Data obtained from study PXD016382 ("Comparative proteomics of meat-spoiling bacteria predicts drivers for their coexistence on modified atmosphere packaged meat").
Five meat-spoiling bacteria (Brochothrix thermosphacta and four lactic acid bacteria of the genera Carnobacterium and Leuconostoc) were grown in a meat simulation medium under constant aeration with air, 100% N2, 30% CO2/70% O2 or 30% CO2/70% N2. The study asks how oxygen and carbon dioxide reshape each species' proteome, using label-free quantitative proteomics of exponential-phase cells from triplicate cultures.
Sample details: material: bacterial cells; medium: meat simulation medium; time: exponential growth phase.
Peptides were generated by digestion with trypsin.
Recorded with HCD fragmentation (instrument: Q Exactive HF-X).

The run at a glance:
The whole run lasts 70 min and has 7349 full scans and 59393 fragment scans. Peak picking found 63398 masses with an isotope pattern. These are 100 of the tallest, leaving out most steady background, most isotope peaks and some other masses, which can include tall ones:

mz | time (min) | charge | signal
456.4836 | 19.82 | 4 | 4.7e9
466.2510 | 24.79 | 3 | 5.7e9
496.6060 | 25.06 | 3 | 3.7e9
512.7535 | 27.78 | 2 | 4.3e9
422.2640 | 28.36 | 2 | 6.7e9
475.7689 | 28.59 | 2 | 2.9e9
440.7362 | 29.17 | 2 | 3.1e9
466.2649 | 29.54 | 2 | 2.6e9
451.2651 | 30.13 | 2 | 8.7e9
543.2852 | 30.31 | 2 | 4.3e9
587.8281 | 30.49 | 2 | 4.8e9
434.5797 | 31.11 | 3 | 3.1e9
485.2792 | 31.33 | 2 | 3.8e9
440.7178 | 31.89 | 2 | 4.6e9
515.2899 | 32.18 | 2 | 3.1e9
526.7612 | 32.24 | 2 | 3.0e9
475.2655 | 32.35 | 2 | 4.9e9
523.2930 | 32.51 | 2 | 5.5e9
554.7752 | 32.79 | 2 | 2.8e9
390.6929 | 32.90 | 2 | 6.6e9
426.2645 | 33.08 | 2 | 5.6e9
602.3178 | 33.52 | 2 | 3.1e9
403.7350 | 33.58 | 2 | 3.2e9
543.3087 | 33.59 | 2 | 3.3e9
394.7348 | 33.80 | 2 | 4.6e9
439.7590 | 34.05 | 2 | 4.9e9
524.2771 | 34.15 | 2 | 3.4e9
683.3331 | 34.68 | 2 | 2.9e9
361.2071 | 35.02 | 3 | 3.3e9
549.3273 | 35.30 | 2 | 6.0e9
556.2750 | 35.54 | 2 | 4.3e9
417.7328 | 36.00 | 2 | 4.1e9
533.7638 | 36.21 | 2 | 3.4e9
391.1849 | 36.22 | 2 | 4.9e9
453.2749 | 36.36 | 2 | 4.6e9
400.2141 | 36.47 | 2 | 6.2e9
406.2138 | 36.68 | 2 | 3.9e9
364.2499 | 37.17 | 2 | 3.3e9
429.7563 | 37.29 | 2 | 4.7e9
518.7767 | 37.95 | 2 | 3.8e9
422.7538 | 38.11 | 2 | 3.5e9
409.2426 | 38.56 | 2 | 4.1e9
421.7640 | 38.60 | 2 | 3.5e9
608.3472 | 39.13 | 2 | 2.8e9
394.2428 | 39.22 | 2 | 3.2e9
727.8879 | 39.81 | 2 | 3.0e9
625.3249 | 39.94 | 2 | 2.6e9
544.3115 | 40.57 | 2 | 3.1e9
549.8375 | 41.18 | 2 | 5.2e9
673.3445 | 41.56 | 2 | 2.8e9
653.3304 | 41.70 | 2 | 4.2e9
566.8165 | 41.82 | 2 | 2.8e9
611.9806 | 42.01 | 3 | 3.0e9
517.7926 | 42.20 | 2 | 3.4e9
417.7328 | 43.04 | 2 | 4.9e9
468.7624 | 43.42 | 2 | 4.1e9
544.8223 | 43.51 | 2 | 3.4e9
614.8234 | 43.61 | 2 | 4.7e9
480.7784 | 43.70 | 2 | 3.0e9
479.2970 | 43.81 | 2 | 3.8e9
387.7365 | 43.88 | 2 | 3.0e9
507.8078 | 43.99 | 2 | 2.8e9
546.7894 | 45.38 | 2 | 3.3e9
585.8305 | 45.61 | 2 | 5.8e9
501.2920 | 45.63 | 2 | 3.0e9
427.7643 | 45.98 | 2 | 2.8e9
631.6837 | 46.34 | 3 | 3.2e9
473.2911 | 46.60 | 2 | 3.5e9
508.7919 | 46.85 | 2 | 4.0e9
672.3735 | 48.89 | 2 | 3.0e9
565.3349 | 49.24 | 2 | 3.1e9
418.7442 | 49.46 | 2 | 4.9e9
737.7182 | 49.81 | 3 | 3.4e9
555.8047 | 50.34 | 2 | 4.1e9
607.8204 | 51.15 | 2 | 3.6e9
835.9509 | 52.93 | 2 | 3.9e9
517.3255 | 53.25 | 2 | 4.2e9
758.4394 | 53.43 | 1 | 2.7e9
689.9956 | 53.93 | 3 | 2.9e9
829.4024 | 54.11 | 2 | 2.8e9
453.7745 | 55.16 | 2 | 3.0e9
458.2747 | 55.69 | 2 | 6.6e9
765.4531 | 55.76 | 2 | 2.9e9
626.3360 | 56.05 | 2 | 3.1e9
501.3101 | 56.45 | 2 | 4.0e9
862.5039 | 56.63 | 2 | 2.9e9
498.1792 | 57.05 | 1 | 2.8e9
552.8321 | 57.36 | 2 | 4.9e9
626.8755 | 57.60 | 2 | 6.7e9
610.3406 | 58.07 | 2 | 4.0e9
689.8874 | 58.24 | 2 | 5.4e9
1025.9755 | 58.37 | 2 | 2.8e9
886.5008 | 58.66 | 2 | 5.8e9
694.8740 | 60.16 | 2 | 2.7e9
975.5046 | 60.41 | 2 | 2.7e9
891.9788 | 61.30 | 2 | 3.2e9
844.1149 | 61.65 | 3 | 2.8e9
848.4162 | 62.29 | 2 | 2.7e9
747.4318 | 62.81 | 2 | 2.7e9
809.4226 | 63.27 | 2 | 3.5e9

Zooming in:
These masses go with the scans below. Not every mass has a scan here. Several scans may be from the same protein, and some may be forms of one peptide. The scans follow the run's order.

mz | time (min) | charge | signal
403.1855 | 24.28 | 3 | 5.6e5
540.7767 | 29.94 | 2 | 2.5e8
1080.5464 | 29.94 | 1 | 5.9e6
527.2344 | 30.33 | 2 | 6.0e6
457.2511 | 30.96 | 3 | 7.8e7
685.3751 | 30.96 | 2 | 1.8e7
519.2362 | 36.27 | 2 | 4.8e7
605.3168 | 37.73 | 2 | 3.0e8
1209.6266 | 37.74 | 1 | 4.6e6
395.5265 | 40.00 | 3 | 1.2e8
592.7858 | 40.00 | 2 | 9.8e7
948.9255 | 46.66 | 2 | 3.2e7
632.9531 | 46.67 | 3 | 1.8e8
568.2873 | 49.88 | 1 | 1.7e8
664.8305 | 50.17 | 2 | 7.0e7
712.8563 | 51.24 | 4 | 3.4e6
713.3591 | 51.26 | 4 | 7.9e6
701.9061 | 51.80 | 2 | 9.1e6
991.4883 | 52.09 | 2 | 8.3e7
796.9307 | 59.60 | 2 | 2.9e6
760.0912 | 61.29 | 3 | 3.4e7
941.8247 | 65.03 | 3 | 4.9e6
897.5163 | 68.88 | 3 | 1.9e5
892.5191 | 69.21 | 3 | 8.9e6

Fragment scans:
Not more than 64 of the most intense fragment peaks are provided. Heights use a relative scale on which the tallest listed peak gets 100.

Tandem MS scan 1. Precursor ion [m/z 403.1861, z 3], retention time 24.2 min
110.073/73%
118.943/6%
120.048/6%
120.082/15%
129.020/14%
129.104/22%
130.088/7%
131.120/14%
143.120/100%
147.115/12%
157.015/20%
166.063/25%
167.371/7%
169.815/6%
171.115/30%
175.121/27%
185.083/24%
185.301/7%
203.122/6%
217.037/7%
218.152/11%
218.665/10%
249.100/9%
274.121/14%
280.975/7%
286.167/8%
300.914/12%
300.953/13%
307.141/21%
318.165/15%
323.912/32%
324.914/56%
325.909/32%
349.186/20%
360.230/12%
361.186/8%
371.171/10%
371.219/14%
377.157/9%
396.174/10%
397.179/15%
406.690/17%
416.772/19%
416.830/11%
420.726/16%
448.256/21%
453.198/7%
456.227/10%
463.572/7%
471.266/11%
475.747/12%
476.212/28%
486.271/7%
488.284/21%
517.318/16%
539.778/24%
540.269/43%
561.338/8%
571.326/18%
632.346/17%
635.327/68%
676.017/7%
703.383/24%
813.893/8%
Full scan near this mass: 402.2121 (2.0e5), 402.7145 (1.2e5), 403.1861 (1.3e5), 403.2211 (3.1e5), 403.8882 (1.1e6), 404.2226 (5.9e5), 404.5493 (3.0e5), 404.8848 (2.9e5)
Peak labels: 175.12 y1 +R, 361.19 y3 +AD, 476.21 y4 +D, 307.14 y5^2+ +H, 371.17 y7^2+ +AG, 406.69 y8^2+ +A, 456.23 y9^2+ +V, 166.06 b1 +[Formyl]-H, 396.17 b3 +MV, 397.18 precursor-H2O^3+, 110.07 Imm-H
Assignment: [Formyl]-HMVAAGHDADR (85%)

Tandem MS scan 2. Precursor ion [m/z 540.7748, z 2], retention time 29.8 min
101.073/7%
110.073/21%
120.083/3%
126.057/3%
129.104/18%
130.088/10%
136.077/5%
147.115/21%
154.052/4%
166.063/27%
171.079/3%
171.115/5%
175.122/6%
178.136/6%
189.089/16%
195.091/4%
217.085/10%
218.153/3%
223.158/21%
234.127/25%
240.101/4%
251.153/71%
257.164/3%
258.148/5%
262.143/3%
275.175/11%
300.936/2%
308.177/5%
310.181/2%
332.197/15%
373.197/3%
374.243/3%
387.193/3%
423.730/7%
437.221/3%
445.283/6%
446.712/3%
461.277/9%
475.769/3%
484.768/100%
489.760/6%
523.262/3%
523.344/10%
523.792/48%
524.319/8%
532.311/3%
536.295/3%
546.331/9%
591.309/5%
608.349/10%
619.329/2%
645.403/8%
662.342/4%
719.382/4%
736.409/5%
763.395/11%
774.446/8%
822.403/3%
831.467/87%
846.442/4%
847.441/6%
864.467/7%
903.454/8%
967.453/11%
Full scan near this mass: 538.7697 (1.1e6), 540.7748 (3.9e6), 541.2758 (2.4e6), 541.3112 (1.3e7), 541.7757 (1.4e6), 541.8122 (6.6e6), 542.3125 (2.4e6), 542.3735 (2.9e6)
Peak labels: 147.12 y1 +K, 262.14 y2 +D, 591.31 y5 +SEL, 662.34 y6 +A, 763.40 y7 +T, 967.45 y9 +GM[Oxidation], 171.12 b2 +IG, 129.10 y1-H2O, 130.09 y1-NH3, 373.20 y7-H2O^2+, 446.71 y8-H2O^2+, 903.45 y9-CH4SO
Assignment: IGM[Oxidation]TASELDK (90%); SEQQFSVQK (5%)
Probably mixed in: LHGEVTIGGAK (2+), giving 218.15 y2, 251.15 b2, 275.18 y3, 308.18 b3, 332.20 y4, 437.22 b4, 445.28 y5, 546.33 y6, 645.40 y7, 774.45 y8, 831.47 y9, 864.47 b9

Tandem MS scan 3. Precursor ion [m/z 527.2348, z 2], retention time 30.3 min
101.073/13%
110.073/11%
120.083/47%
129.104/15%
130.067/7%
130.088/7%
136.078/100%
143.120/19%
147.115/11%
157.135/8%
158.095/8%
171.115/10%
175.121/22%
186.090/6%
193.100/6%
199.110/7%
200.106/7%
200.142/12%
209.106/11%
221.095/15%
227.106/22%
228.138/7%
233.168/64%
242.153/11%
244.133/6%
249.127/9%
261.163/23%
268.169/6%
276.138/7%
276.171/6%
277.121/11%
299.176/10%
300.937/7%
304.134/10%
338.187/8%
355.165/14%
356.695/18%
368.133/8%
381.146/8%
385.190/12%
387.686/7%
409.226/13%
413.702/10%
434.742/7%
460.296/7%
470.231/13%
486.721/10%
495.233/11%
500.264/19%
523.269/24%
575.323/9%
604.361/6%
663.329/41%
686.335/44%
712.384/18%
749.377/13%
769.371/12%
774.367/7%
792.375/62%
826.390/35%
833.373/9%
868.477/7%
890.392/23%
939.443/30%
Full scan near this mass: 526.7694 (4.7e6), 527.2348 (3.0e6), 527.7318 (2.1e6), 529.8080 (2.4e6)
Peak labels: 175.12 y1 +R, 338.19 y2 +Y, 409.23 y3 +A, 523.27 y4 +N, 686.34 y5 +Y, 833.37 y6 +M[Oxidation], 890.39 y7 +G, 221.10 b2 +YG, 368.13 b3 +M[Oxidation], 158.10 y1-NH3, 769.37 y6-CH4SO, 826.39 y7-CH4SO, 304.13 b3-CH4SO, 193.10 a2, 495.23 precursor-CH4SO^2+, 136.08 Imm-Y
Assignment: YGM[Oxidation]YNAYR (99%)
Probably mixed in: IFEYSHTR (2+), giving 261.16 b2, 276.17 y2, 500.26 y4, 663.33 y5, 792.38 y6, 939.44 y7

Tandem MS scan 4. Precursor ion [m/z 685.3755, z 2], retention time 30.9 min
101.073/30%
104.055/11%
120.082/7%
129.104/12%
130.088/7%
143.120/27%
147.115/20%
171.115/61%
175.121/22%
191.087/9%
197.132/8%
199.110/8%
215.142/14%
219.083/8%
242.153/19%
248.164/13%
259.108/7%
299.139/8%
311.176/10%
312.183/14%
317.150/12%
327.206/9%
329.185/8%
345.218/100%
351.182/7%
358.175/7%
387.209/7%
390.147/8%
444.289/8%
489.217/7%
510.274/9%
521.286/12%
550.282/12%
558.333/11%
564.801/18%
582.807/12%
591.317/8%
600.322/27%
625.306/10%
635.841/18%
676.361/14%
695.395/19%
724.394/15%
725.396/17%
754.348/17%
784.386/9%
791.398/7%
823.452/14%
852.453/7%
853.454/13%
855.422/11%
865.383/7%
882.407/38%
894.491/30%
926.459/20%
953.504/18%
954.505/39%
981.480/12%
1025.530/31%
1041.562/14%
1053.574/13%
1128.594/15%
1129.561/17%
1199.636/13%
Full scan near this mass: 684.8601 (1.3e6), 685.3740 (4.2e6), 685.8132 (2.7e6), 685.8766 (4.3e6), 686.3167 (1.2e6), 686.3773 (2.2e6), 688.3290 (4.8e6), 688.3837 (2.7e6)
Peak labels: 147.12 y1 +K, 248.16 y2 +T, 345.22 y3 +P, 444.29 y4 +V, 558.33 y5 +N, 695.40 y6 +H, 823.45 y7 +Q, 894.49 y8 +A, 1041.56 y9 +F, 521.29 y9^2+, 1128.59 y10 +S, 564.80 y10^2+, 1199.64 y11 +A, 600.32 y11^2+, 635.84 y12^2+ +A, 171.12 b2 +VA, 242.15 b3 +A, 329.19 b4 +S, 926.46 b9, 1025.53 b10 +V, 129.10 y1-H2O, 130.09 y1-NH3, 327.21 y3-H2O, 591.32 y11-H2O^2+, 311.18 b4-H2O, 143.12 a2, 197.13 int(VP), 199.11 int(PT), 351.18 int(HNV), 101.07 Imm-Q, 120.08 Imm-F
Assignment: VAASFAQHNVPTK (99%)
Probably mixed in: MSGNVQEDTYAR (2+), giving 175.12 y1, 219.08 b2, 390.15 b4, 489.22 b5, 510.27 y4, 625.31 y5, 754.35 y6, 882.41 y7, 981.48 y8

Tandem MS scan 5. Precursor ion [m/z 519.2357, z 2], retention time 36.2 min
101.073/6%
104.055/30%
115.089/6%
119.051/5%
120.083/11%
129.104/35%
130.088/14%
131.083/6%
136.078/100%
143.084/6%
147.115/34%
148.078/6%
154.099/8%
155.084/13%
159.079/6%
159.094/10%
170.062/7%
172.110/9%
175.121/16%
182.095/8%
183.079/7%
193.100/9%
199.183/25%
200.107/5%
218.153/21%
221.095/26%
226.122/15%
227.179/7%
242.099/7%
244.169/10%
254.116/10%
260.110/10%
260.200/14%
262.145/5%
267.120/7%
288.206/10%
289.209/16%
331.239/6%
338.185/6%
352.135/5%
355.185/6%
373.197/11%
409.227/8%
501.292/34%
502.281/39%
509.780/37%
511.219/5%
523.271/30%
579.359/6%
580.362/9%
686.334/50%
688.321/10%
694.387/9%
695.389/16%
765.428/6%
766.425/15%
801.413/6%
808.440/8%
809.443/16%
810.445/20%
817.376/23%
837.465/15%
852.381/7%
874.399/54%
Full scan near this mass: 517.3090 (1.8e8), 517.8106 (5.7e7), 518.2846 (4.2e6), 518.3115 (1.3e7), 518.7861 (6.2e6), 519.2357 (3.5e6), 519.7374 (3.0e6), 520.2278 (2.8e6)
Against scan 3, the neutral mass is about 16.00 Da lighter. The peaks in common include scan 3's b2, y1, y2, y3, y4 and y5. Shifted by that mass: scan 3's b3 to 352.14, y6 to 817.38, y7 to 874.40.
Peak labels: 175.12 y1 +R, 338.19 y2 +Y, 409.23 y3 +A, 523.27 y4 +N, 686.33 y5 +Y, 817.38 y6 +M, 874.40 y7 +G, 221.10 b2 +YG, 352.14 b3 +M, 193.10 a2, 104.06 Imm-M, 136.08 Imm-Y
Assignment: YGMYNAYR (99%)

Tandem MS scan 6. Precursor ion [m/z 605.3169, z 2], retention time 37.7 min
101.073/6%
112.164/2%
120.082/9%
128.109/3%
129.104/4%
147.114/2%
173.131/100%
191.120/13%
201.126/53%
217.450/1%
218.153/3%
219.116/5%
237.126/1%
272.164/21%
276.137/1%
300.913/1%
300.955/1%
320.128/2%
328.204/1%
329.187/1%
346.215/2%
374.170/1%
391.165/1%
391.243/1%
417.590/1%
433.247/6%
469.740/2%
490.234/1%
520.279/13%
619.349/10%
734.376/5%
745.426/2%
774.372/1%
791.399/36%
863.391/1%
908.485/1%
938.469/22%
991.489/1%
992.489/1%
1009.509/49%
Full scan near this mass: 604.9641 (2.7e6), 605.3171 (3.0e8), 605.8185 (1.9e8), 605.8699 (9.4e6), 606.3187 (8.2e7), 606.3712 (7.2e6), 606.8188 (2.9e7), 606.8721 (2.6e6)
Peak labels: 147.11 y1 +K, 218.15 y2 +A, 346.22 y3 +Q, 433.25 y4 +S, 520.28 y5 +S, 619.35 y6 +V, 734.38 y7 +D, 791.40 y8 +G, 938.47 y9 +F, 469.74 y9^2+, 1009.51 y10 +A, 201.13 b2 +TV, 272.16 b3 +A, 992.49 b10, 129.10 y1-H2O, 328.20 y3-H2O, 329.19 y3-NH3, 774.37 y8-NH3, 991.49 y10-H2O, 173.13 a2, 191.12 int(AF-CO), 219.12 int(AF), 276.14 int(AFG), 320.13 int(FGD), 374.17 int(SSQA), 391.17 int(AFGD), 101.07 Imm-Q, 120.08 Imm-F
Assignment: TVAFGDVSSQAK (99%)

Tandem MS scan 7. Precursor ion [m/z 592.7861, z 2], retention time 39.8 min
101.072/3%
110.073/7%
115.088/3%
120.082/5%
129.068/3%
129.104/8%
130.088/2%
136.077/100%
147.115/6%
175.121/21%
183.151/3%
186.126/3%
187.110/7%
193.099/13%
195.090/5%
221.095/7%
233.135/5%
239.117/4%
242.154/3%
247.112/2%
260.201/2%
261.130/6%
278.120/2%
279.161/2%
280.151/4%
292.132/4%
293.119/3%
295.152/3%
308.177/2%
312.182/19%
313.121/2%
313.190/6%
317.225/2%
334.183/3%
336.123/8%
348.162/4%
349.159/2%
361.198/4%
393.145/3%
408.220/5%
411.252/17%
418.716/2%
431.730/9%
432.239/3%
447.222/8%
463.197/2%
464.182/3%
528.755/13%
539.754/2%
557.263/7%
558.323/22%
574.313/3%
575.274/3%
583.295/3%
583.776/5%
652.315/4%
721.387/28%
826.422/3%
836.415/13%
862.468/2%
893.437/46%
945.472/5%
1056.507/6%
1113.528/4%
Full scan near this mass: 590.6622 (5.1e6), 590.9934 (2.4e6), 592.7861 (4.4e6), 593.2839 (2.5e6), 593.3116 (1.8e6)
Peak labels: 175.12 y1 +R, 312.18 y2 +H, 411.25 y3 +V, 558.32 y4 +F, 721.39 y5 +Y, 361.20 y5^2+, 836.42 y6 +D, 418.72 y6^2+, 893.44 y7 +G, 447.22 y7^2+, 1056.51 y8 +Y, 528.76 y8^2+, 1113.53 y9 +G, 557.26 y9^2+, 129.07 b2 +AG, 292.13 b3 +Y, 349.16 b4 +G, 464.18 b5 +D, 295.15 y2-NH3, 101.07 a2, 583.78 precursor-H2O^2+, 193.10 int(GY-CO), 221.10 int(GY), 278.12 int(GYG), 336.12 int(YGD), 393.15 int(GYGD), 110.07 Imm-H, 120.08 Imm-F, 136.08 Imm-Y
Assignment: AGYGDYFVHR (99%)

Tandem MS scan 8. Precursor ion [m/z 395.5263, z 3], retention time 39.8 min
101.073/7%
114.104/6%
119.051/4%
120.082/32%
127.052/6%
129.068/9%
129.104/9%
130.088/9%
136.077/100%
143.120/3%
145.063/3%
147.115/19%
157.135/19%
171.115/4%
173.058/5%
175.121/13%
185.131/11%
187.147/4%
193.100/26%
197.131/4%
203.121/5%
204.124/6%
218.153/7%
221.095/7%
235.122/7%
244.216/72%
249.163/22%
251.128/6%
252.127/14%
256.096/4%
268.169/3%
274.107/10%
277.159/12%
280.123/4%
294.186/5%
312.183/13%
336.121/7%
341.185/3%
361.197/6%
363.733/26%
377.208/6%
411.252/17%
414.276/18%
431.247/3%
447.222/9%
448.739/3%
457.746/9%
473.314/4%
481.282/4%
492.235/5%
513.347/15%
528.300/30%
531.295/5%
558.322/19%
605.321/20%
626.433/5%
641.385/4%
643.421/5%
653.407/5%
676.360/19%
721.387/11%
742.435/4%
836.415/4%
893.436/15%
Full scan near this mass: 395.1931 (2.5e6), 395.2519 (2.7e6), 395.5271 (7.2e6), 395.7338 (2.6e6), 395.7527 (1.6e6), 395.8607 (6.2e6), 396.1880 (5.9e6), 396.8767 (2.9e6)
Same neutral mass as scan 7, in a different charge state and at about the same time. Recurring here: scan 7's y2, y3, y4, y5, y5^2+, y6, y7 and y7^2+.
Peak labels: 175.12 y1 +R, 312.18 y2 +H, 411.25 y3 +V, 558.32 y4 +F, 721.39 y5 +Y, 361.20 y5^2+, 836.42 y6 +D, 893.44 y7 +G, 447.22 y7^2+, 129.07 b2 +AG, 101.07 a2, 336.12 int(YGD), 120.08 Imm-F, 136.08 Imm-Y
Assignment: AGYGDYFVHR (99%)

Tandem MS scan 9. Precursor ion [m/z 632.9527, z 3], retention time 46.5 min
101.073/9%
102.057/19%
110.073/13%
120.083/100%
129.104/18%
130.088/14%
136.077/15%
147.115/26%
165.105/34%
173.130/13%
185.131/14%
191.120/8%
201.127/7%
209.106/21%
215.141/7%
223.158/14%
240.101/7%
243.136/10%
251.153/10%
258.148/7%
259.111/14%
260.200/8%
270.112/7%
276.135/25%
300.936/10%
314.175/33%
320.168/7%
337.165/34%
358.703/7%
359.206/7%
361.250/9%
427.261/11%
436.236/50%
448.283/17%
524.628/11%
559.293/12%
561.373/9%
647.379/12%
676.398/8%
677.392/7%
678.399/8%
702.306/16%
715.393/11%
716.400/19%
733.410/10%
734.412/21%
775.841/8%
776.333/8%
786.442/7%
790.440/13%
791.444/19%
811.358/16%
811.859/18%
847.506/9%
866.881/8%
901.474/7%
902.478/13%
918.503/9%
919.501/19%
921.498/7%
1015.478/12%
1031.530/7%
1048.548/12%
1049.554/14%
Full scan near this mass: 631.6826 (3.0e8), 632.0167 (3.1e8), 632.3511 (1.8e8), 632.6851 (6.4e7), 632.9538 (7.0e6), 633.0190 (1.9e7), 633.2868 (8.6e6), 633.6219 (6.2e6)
Peak labels: 147.12 y1 +K, 559.29 y4 +PWE, 702.31 y11^2+, 775.84 y12^2+ +F, 811.36 y13^2+ +A, 276.14 b2 +FQ, 129.10 y1-H2O, 130.09 y1-NH3, 258.15 y2-H2O, 866.88 y14-NH3^2+, 259.11 b2-NH3, 101.07 Imm-Q, 102.06 Imm-E, 110.07 Imm-H, 120.08 Imm-F, 136.08 Imm-Y, 811.86 y13^2+ M+1
Assignment: FQAFGYEDHENPWEK (90%)
Probably mixed in: AHQVPLSLEQNDLSTLK (3+), giving 209.11 b2, 260.20 y2, 337.17 b3, 361.25 y3, 436.24 b4, 448.28 y4, 676.40 y6, 733.41 b7, 790.44 y7, 918.50 y8

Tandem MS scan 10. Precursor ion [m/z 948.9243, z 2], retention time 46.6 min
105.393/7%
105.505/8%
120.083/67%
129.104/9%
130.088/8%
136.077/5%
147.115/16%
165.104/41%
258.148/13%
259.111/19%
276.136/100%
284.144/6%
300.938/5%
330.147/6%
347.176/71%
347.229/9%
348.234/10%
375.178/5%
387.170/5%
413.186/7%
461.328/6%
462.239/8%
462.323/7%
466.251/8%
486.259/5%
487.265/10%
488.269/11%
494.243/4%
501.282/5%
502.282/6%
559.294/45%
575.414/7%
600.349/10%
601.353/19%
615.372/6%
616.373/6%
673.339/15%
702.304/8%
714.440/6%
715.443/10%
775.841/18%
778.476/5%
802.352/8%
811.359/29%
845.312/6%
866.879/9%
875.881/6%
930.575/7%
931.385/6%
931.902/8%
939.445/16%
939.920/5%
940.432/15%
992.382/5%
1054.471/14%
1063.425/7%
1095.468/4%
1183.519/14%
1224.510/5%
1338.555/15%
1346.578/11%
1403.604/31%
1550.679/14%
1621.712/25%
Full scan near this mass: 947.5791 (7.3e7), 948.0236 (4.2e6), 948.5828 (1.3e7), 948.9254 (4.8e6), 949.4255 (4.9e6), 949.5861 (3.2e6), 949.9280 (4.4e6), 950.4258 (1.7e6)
The same neutral mass as scan 9, at another charge and at about the same time. Shared peaks include that scan's b2, y1, y4, y11^2+, y12^2+ and y13^2+.
Peak labels: 147.12 y1 +K, 462.24 y3 +WE, 559.29 y4 +P, 673.34 y5 +N, 939.45 y7 +HE, 1054.47 y8 +D, 1183.52 y9 +E, 1346.58 y10 +Y, 1403.60 y11 +G, 702.30 y11^2+, 1550.68 y12 +F, 775.84 y12^2+, 1621.71 y13 +A, 811.36 y13^2+, 276.14 b2 +FQ, 347.18 b3 +A, 494.24 b4 +F, 1095.47 b9, 1224.51 b10 +E, 1338.56 b11 +N, 129.10 y1-H2O, 130.09 y1-NH3, 258.15 y2-H2O, 802.35 y13-H2O^2+, 866.88 y14-NH3^2+, 259.11 b2-NH3, 330.15 b3-NH3, 466.25 a4, 939.92 precursor-H2O^2+, 284.14 int(PW), 413.19 int(PWE), 120.08 Imm-F, 136.08 Imm-Y
Assignment: FQAFGYEDHENPWEK (99%)

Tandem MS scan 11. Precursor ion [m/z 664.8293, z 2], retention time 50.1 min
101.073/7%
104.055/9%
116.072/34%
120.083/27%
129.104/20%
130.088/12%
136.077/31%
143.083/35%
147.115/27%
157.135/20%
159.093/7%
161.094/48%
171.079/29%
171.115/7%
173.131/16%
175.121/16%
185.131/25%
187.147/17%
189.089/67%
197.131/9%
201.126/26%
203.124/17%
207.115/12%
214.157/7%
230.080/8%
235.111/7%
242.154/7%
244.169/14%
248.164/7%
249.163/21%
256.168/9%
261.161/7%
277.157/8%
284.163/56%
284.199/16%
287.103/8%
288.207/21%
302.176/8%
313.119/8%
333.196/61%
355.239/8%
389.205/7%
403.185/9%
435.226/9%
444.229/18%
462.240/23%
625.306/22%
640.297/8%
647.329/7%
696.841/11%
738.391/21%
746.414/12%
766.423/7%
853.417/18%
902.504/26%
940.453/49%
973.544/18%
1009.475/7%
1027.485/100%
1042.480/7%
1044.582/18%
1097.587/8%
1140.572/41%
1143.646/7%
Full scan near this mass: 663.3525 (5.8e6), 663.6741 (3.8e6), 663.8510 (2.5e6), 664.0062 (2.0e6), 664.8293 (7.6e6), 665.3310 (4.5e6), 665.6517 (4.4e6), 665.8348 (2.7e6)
Peak labels: 147.12 y1 +K, 333.20 y2 +W, 462.24 y3 +E, 625.31 y4 +Y, 738.39 y5 +L, 853.42 y6 +D, 940.45 y7 +S, 1027.49 y8 +S, 1140.57 y9 +L, 189.09 b2 +ST, 302.18 b3 +L, 389.21 b4 +S, 129.10 y1-H2O, 130.09 y1-NH3, 444.23 y3-H2O, 1009.48 y8-H2O, 171.08 b2-H2O, 284.16 b3-H2O, 161.09 a2, 173.13 int(LS-CO), 201.13 int(LS), 249.16 int(LY-CO), 277.16 int(LY), 403.19 int(LSSD), 136.08 Imm-Y, 159.09 Imm-W
Assignment: STLSSDLYEWK (99%)

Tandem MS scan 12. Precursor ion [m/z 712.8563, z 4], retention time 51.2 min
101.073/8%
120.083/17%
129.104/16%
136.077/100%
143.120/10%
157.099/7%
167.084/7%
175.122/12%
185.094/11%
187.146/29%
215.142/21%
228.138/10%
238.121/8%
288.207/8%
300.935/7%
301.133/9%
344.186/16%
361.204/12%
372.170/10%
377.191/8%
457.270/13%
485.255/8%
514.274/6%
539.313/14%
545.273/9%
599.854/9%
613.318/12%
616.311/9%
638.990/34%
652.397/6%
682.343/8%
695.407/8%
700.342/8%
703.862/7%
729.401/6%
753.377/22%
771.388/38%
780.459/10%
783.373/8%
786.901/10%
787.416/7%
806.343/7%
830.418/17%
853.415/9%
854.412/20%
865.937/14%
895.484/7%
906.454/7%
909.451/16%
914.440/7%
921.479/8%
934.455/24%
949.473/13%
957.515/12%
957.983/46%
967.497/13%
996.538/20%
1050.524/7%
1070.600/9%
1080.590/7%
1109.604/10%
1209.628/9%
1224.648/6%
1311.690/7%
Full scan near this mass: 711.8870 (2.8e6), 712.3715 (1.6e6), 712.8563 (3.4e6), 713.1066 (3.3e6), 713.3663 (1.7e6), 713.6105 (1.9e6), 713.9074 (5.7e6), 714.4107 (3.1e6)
Peak labels: 175.12 y1 +R, 288.21 y2 +L, 539.31 y4 +NH, 652.40 y5 +I, 780.46 y6 +Q, 895.48 y7 +D, 996.54 y8 +T, 1224.65 y10 +DI, 1311.69 y11 +S, 786.90 y13^2+ +FN, 830.42 y14^2+ +S, 865.94 y15^2+ +A, 909.45 y16^2+ +S, 957.98 y17^2+ +P, 638.99 y17^3+, 301.13 b2 +YH, 372.17 b3 +A, 485.26 b4 +L, 613.32 b5 +Q, 700.34 b6 +S, 771.39 b7 +A, 934.46 b8 +Y, 854.41 b23^3+, 949.47 y17-NH3^2+, 682.34 b6-H2O, 753.38 b7-H2O, 377.19 b7-H2O^2+, 906.45 a8, 157.10 int(PS-CO), 167.08 int(PS-H2O), 185.09 int(PS), 187.15 int(IT-CO), 215.14 int(IT), 228.14 int(IN), 101.07 Imm-Q, 120.08 Imm-F, 136.08 Imm-Y
Assignment: YHALQSAYPSASFNSDITDQINHLR (99%)

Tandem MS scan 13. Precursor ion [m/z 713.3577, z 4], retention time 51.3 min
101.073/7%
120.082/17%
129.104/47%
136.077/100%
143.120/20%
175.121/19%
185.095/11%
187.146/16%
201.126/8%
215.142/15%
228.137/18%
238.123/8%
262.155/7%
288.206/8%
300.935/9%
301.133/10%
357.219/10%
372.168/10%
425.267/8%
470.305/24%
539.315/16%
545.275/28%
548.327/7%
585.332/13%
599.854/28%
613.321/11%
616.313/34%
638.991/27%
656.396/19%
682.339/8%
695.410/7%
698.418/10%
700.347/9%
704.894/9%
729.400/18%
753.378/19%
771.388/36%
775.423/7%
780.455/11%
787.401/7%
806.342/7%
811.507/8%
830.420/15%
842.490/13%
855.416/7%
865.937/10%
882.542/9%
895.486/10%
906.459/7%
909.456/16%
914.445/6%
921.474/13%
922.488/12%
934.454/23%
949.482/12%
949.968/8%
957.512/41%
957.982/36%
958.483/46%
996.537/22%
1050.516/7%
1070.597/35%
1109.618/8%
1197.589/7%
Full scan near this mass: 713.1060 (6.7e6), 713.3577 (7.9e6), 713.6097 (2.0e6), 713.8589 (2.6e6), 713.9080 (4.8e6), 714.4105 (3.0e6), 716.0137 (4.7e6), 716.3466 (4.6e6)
Peak labels: 175.12 y1 +R, 288.21 y2 +L, 425.27 y3 +H, 539.32 y4 +N, 780.46 y6 +QI, 895.49 y7 +D, 996.54 y8 +T, 1109.62 y9 +I, 830.42 y14^2+, 865.94 y15^2+ +A, 909.46 y16^2+ +S, 957.98 y17^2+ +P, 638.99 y17^3+, 301.13 b2 +YH, 372.17 b3 +A, 613.32 b5 +LQ, 700.35 b6 +S, 771.39 b7 +A, 934.45 b8 +Y, 682.34 b6-H2O, 753.38 b7-H2O, 906.46 a8, 185.10 int(PS), 187.15 int(IT-CO), 215.14 int(IT), 228.14 int(IN), 101.07 Imm-Q, 120.08 Imm-F, 136.08 Imm-Y, 958.48 y17^2+ M+1
Assignment: YHALQSAYPSASFNSDITDQINHLR picked at isotope +2 (99%)

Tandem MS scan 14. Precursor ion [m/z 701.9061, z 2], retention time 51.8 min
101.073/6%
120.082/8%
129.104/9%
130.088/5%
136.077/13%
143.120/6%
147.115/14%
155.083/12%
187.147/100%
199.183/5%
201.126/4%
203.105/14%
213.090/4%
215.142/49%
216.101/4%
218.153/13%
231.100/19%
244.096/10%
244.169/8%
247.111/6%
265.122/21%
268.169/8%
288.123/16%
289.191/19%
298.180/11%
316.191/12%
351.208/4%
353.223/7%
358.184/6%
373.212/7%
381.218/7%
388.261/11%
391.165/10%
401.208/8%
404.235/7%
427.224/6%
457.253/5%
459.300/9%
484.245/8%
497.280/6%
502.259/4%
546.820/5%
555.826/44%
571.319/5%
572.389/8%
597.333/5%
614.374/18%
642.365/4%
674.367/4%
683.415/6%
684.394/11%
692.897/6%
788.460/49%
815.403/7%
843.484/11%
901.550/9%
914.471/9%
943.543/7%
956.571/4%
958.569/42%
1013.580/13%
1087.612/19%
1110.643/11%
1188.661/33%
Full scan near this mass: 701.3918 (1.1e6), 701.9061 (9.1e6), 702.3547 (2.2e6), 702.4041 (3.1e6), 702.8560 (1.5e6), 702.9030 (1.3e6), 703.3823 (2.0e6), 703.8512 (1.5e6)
Peak labels: 147.12 y1 +K, 218.15 y2 +A, 289.19 y3 +A, 388.26 y4 +V, 459.30 y5 +A, 572.39 y6 +L, 788.46 y8 +SE, 901.55 y9 +I, 958.57 y10 +G, 1087.61 y11 +E, 1188.66 y12 +T, 215.14 b2 +TL, 316.19 b3 +T, 502.26 b5 +EG, 129.10 y1-H2O, 130.09 y1-NH3, 201.13 y2-NH3, 683.42 y7-H2O, 298.18 b3-H2O, 427.22 b4-H2O, 484.25 b5-H2O, 597.33 b6-H2O, 187.15 a2, 692.90 precursor-H2O^2+, 203.11 int(TE-CO), 213.09 int(TE-H2O), 231.10 int(TE), 288.12 int(TEG), 401.21 int(LTEG)
Assignment: TLTEGISELAVAAK (90%)

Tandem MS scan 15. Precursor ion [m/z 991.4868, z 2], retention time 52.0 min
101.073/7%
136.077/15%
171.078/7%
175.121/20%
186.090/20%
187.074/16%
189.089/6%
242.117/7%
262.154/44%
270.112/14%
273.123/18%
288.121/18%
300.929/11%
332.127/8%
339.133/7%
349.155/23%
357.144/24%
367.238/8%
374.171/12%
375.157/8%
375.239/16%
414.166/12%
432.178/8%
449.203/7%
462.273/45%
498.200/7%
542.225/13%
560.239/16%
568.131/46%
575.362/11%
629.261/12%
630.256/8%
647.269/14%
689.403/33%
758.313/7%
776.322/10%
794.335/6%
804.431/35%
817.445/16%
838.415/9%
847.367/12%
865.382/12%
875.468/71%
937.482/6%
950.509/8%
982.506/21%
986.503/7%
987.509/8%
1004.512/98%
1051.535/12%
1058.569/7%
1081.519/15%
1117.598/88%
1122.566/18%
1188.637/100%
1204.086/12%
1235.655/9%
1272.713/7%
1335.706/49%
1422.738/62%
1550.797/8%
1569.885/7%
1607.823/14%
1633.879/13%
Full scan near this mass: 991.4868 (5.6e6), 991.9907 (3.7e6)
Peak labels: 175.12 y1 +R, 262.15 y2 +S, 375.24 y3 +I, 462.27 y4 +S, 575.36 y5 +L, 689.40 y6 +N, 804.43 y7 +D, 875.47 y8 +A, 1004.51 y9 +E, 1117.60 y10 +L, 1188.64 y11 +A, 1335.71 y12 +F, 1422.74 y13 +S, 1550.80 y14 +Q, 1607.82 y15 +G, 187.07 b2 +DA, 288.12 b3 +T, 375.16 b4 +S, 432.18 b5 +G, 560.24 b6 +Q, 647.27 b7 +S, 794.34 b8 +F, 865.38 b9 +A, 986.50 y9-H2O, 270.11 b3-H2O, 357.14 b4-H2O, 414.17 b5-H2O, 542.23 b6-H2O, 629.26 b7-H2O, 847.37 b9-H2O, 171.08 int(TS-H2O), 186.09 int(GQ), 189.09 int(TS), 273.12 int(SGQ), 374.17 int(TSGQ), 101.07 Imm-Q, 987.51 y9-H2O M+1
Assignment: DATSGQSFALEADNLSISR (99%)

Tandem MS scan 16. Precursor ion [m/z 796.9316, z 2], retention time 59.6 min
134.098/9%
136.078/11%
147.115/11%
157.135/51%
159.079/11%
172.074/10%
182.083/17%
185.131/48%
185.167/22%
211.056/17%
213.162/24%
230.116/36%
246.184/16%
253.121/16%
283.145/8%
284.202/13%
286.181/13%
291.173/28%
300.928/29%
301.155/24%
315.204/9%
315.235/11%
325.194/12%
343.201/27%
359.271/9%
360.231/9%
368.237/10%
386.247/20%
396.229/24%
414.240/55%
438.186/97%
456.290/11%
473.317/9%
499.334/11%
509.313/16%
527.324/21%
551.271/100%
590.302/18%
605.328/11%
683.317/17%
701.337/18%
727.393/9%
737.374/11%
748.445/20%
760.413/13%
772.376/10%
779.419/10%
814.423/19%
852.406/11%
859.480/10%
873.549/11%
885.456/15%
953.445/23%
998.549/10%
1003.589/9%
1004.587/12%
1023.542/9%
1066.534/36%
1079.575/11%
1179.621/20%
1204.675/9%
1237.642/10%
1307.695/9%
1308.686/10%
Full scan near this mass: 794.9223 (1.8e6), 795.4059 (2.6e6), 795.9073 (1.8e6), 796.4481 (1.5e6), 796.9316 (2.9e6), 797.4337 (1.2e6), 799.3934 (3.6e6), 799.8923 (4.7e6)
Peak labels: 182.08 y1 +Y, 253.12 y2 +A, 590.30 y5 +HSI, 737.37 y6 +F, 852.41 y7 +D, 953.45 y8 +T, 1066.53 y9 +I, 1179.62 y10 +I, 1307.70 y12 +GA, 185.13 b2 +AL, 286.18 b3 +T, 343.20 b4 +G, 414.24 b5 +A, 527.32 b6 +I, 325.19 b4-H2O, 396.23 b5-H2O, 509.31 b6-H2O, 605.33 b12-H2O^2+, 157.14 a2, 315.20 a4, 386.25 a5, 499.33 a6, 230.12 int(TGA), 136.08 Imm-Y
Assignment: ALTGAIITDFHSIAY (99%)

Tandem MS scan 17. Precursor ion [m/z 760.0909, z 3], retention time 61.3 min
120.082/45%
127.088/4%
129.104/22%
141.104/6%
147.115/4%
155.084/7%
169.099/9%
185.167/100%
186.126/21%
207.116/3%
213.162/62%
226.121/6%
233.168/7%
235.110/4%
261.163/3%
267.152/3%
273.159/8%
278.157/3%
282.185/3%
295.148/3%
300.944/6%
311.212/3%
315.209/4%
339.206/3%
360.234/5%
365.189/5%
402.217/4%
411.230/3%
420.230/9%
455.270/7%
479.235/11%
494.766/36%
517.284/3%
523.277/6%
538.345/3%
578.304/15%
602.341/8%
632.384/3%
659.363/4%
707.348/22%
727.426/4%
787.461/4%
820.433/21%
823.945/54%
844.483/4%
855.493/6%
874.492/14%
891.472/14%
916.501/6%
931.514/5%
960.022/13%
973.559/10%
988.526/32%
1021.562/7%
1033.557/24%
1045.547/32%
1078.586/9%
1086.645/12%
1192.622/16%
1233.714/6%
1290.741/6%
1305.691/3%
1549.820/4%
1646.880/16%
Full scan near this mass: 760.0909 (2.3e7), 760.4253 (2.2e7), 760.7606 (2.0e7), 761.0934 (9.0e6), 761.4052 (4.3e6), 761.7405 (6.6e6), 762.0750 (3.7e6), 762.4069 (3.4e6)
Peak labels: 147.12 y1 +K, 278.16 y2 +M, 365.19 y3 +S, 479.24 y4 +N, 578.30 y5 +V, 707.35 y6 +E, 820.43 y7 +L, 891.47 y8 +A, 988.53 y9 +P, 494.77 y9^2+, 1045.55 y10 +G, 523.28 y10^2+, 1192.62 y11 +F, 1549.82 y14 +PFL, 1646.88 y15 +P, 823.95 y15^2+, 916.50 y17^2+ +GK, 960.02 y18^2+ +S, 1033.56 y19^2+ +F, 213.16 b2 +VL, 360.23 b3 +F, 632.38 b6 +SGK, 973.56 b9 +PPF, 1086.65 b10 +L, 1233.71 b11 +F, 1290.74 b12 +G, 129.10 y1-H2O, 185.17 a2, 127.09 int(GP-CO), 141.10 int(PA-CO), 155.08 int(GP), 169.10 int(PA), 186.13 int(GK), 207.12 int(FS-CO), 226.12 int(GPA), 233.17 int(LF-CO), 235.11 int(FS), 261.16 int(LF), 273.16 int(SGK), 282.19 int(PAL), 339.21 int(GPAL), 411.23 int(PALE), 420.23 int(FSGK), 455.27 int(PPFL), 602.34 int(PPFLF), 659.36 int(PPFLFG), 120.08 Imm-F
Assignment: VLFSGKPPFLFGPALEVNSMK (99%)

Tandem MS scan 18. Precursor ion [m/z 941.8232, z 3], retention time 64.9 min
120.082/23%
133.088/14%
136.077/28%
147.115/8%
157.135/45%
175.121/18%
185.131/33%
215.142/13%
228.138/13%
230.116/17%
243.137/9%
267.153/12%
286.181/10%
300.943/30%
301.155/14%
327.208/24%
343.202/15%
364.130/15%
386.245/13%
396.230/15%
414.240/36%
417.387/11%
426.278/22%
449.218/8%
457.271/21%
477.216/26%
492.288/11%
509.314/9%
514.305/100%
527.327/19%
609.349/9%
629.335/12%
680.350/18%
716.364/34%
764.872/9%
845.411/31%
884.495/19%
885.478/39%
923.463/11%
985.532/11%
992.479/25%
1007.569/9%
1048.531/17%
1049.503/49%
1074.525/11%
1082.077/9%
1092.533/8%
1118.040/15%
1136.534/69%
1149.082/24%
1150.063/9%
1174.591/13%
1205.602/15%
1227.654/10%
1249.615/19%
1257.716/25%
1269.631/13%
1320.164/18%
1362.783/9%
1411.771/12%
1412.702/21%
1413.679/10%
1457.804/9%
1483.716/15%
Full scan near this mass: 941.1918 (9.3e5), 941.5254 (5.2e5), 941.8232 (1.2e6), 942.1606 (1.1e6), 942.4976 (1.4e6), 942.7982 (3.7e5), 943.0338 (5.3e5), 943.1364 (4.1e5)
Compared with scan 16, this peptide measures about 1230.60 Da heavier. Shared peaks include scan 16's b2, b3, b4, b5 and b6. Moved by the same mass: scan 16's y1 to 1412.70 (y12 here), y2 to 1483.72 (y13 here).
Peak labels: 175.12 y1 +R, 514.31 y4 +PIE, 629.34 y5 +D, 716.36 y6 +S, 845.41 y7 +E, 992.48 y8 +F, 1049.50 y9 +G, 1136.53 y10 +S, 1249.62 y11 +L, 1412.70 y12 +Y, 1483.72 y13 +A, 1092.53 y19^2+, 1149.08 y20^2+ +I, 1205.60 y21^2+ +I, 1269.63 y23^2+ +GA, 1320.16 y24^2+ +T, 185.13 b2 +AL, 286.18 b3 +T, 343.20 b4 +G, 414.24 b5 +A, 527.33 b6 +I, 1227.65 b12, 1411.77 b14 +IA, 396.23 b5-H2O, 509.31 b6-H2O, 985.53 b10-H2O, 157.14 a2, 386.25 a5, 215.14 int(LT), 230.12 int(TGA), 243.14 int(IE), 120.08 Imm-F, 136.08 Imm-Y
Assignment: ALTGAIITDFHSIAYLSGFESDPIER (99%)

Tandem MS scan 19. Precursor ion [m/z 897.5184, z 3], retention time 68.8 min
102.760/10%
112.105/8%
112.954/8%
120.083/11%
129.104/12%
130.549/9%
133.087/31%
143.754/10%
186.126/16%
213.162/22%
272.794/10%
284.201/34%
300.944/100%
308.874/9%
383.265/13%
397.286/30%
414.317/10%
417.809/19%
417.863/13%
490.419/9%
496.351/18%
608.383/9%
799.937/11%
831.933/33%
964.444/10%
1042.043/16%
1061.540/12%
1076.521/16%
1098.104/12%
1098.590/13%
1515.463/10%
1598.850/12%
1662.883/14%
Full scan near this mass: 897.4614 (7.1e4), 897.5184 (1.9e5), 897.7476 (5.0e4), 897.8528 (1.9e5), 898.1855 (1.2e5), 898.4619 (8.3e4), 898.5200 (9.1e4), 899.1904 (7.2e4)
Peak labels: 1061.54 y10, 1662.88 y15, 831.93 y15^2+, 1098.10 y20^2+, 213.16 b2 +VL, 284.20 b3 +A, 397.29 b4 +L, 496.35 b5 +V, 129.10 y1-H2O, 799.94 y15-CH4SO^2+, 120.08 Imm-F
Assignment: VLALVLFSGKPPFLFGPALEVNSM[Oxidation]K (40%)

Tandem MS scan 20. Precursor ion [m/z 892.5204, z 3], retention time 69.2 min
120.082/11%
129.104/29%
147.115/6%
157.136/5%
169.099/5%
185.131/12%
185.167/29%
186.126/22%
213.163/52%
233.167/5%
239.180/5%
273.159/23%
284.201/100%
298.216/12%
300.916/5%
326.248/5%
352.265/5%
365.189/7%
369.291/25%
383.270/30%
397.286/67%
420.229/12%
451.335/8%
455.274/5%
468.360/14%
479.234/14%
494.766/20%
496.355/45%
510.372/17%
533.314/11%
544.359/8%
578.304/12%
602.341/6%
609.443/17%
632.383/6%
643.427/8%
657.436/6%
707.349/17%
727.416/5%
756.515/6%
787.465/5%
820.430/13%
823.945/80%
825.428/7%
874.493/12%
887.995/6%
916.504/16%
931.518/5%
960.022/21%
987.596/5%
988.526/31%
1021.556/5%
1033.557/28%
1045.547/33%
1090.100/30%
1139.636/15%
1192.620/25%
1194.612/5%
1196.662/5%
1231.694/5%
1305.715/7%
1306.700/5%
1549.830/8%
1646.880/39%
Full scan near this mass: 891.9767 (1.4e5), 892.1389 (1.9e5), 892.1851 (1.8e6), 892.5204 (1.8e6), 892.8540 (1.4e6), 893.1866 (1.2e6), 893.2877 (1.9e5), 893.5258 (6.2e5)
Peak labels: 147.12 y1 +K, 365.19 y3 +SM, 479.23 y4 +N, 578.30 y5 +V, 707.35 y6 +E, 820.43 y7 +L, 988.53 y9 +PA, 494.77 y9^2+, 1045.55 y10 +G, 1192.62 y11 +F, 1305.72 y12 +L, 1549.83 y14 +PF, 1646.88 y15 +P, 823.95 y15^2+, 888.00 y16^2+ +K, 916.50 y17^2+ +G, 960.02 y18^2+ +S, 1033.56 y19^2+ +F, 1090.10 y20^2+ +L, 1139.64 y21^2+ +V, 1231.69 y23^2+ +AL, 213.16 b2 +VL, 284.20 b3 +A, 397.29 b4 +L, 496.36 b5 +V, 609.44 b6 +L, 756.52 b7 +F, 129.10 y1-H2O, 185.17 a2, 369.29 a4, 468.36 a5, 157.14 int(LA-CO), 169.10 int(PA), 185.13 int(LA), 186.13 int(GK), 273.16 int(SGK), 298.22 int(LAL), 326.25 int(LVL), 420.23 int(FSGK), 455.27 int(PPFL), 602.34 int(PPFLF), 120.08 Imm-F
Assignment: VLALVLFSGKPPFLFGPALEVNSMK picked at isotope +1 (99%)

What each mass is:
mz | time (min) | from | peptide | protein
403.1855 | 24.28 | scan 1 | [Formyl]-HMVAAGHDADR | Aminopeptidase P family protein (A0A9Q3SY48)
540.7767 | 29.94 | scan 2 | IGM[Oxidation]TASELDK | Aminopeptidase P family protein (A0A9Q3SY48)
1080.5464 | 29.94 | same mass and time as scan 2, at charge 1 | IGM[Oxidation]TASELDK | Aminopeptidase P family protein (A0A9Q3SY48)
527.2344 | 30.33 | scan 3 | YGM[Oxidation]YNAYR | nrdE
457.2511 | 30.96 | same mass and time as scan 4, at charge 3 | VAASFAQHNVPTK | nrdE
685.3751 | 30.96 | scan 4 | VAASFAQHNVPTK | nrdE
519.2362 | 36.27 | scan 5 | YGMYNAYR | nrdE
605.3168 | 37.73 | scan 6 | TVAFGDVSSQAK | Aminopeptidase P family protein (A0A9Q3SY48)
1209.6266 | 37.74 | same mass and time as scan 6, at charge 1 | TVAFGDVSSQAK | Aminopeptidase P family protein (A0A9Q3SY48)
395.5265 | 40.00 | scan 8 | AGYGDYFVHR | Aminopeptidase P family protein (A0A9Q3SY48)
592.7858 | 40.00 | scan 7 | AGYGDYFVHR | Aminopeptidase P family protein (A0A9Q3SY48)
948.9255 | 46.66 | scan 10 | FQAFGYEDHENPWEK | Aminopeptidase P family protein (A0A9Q3SY48)
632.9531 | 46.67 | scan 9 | FQAFGYEDHENPWEK | Aminopeptidase P family protein (A0A9Q3SY48)
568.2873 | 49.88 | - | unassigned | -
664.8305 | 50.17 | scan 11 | STLSSDLYEWK | nrdE
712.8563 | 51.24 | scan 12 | YHALQSAYPSASFNSDITDQINHLR | Aminopeptidase P family protein (A0A9Q3SY48)
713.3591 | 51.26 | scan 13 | YHALQSAYPSASFNSDITDQINHLR picked at isotope +2 | Aminopeptidase P family protein (A0A9Q3SY48)
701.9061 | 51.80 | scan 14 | TLTEGISELAVAAK | Aminopeptidase P family protein (A0A9Q3SY48)
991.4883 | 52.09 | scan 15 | DATSGQSFALEADNLSISR | Aminopeptidase P family protein (A0A9Q3SY48)
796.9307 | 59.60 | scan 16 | ALTGAIITDFHSIAY | Aminopeptidase P family protein (A0A9Q3SY48)
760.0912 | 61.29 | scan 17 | VLFSGKPPFLFGPALEVNSMK | Aminopeptidase P family protein (A0A9Q3SY48)
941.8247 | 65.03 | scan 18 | ALTGAIITDFHSIAYLSGFESDPIER | Aminopeptidase P family protein (A0A9Q3SY48)
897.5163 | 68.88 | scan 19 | VLALVLFSGKPPFLFGPALEVNSM[Oxidation]K (only a guess) | Aminopeptidase P family protein (A0A9Q3SY48), if the peptide is right
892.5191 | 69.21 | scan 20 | VLALVLFSGKPPFLFGPALEVNSMK picked at isotope +1 | Aminopeptidase P family protein (A0A9Q3SY48)

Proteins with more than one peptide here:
- Scans 1, 2, 6, 7, 8, 9, 10, 12, 13, 14, 15, 16, 17, 18 and 20: 12 peptides of Aminopeptidase P family protein (KIJ12_03390, A0A9Q3SY48). These scans cover residues 17-67, 73-87, 94-137, 147-157, 165-178, 239-250, 269-278 and 287-296 of its 365 residues. Scan 19 may belong here too.
- Scans 3, 4, 5 and 11: 3 peptides of Ribonucleoside-diphosphate reductase (nrdE, A0A9Q3XV17). These scans cover residues 545-557, 570-577 and 663-673 of its 723 residues.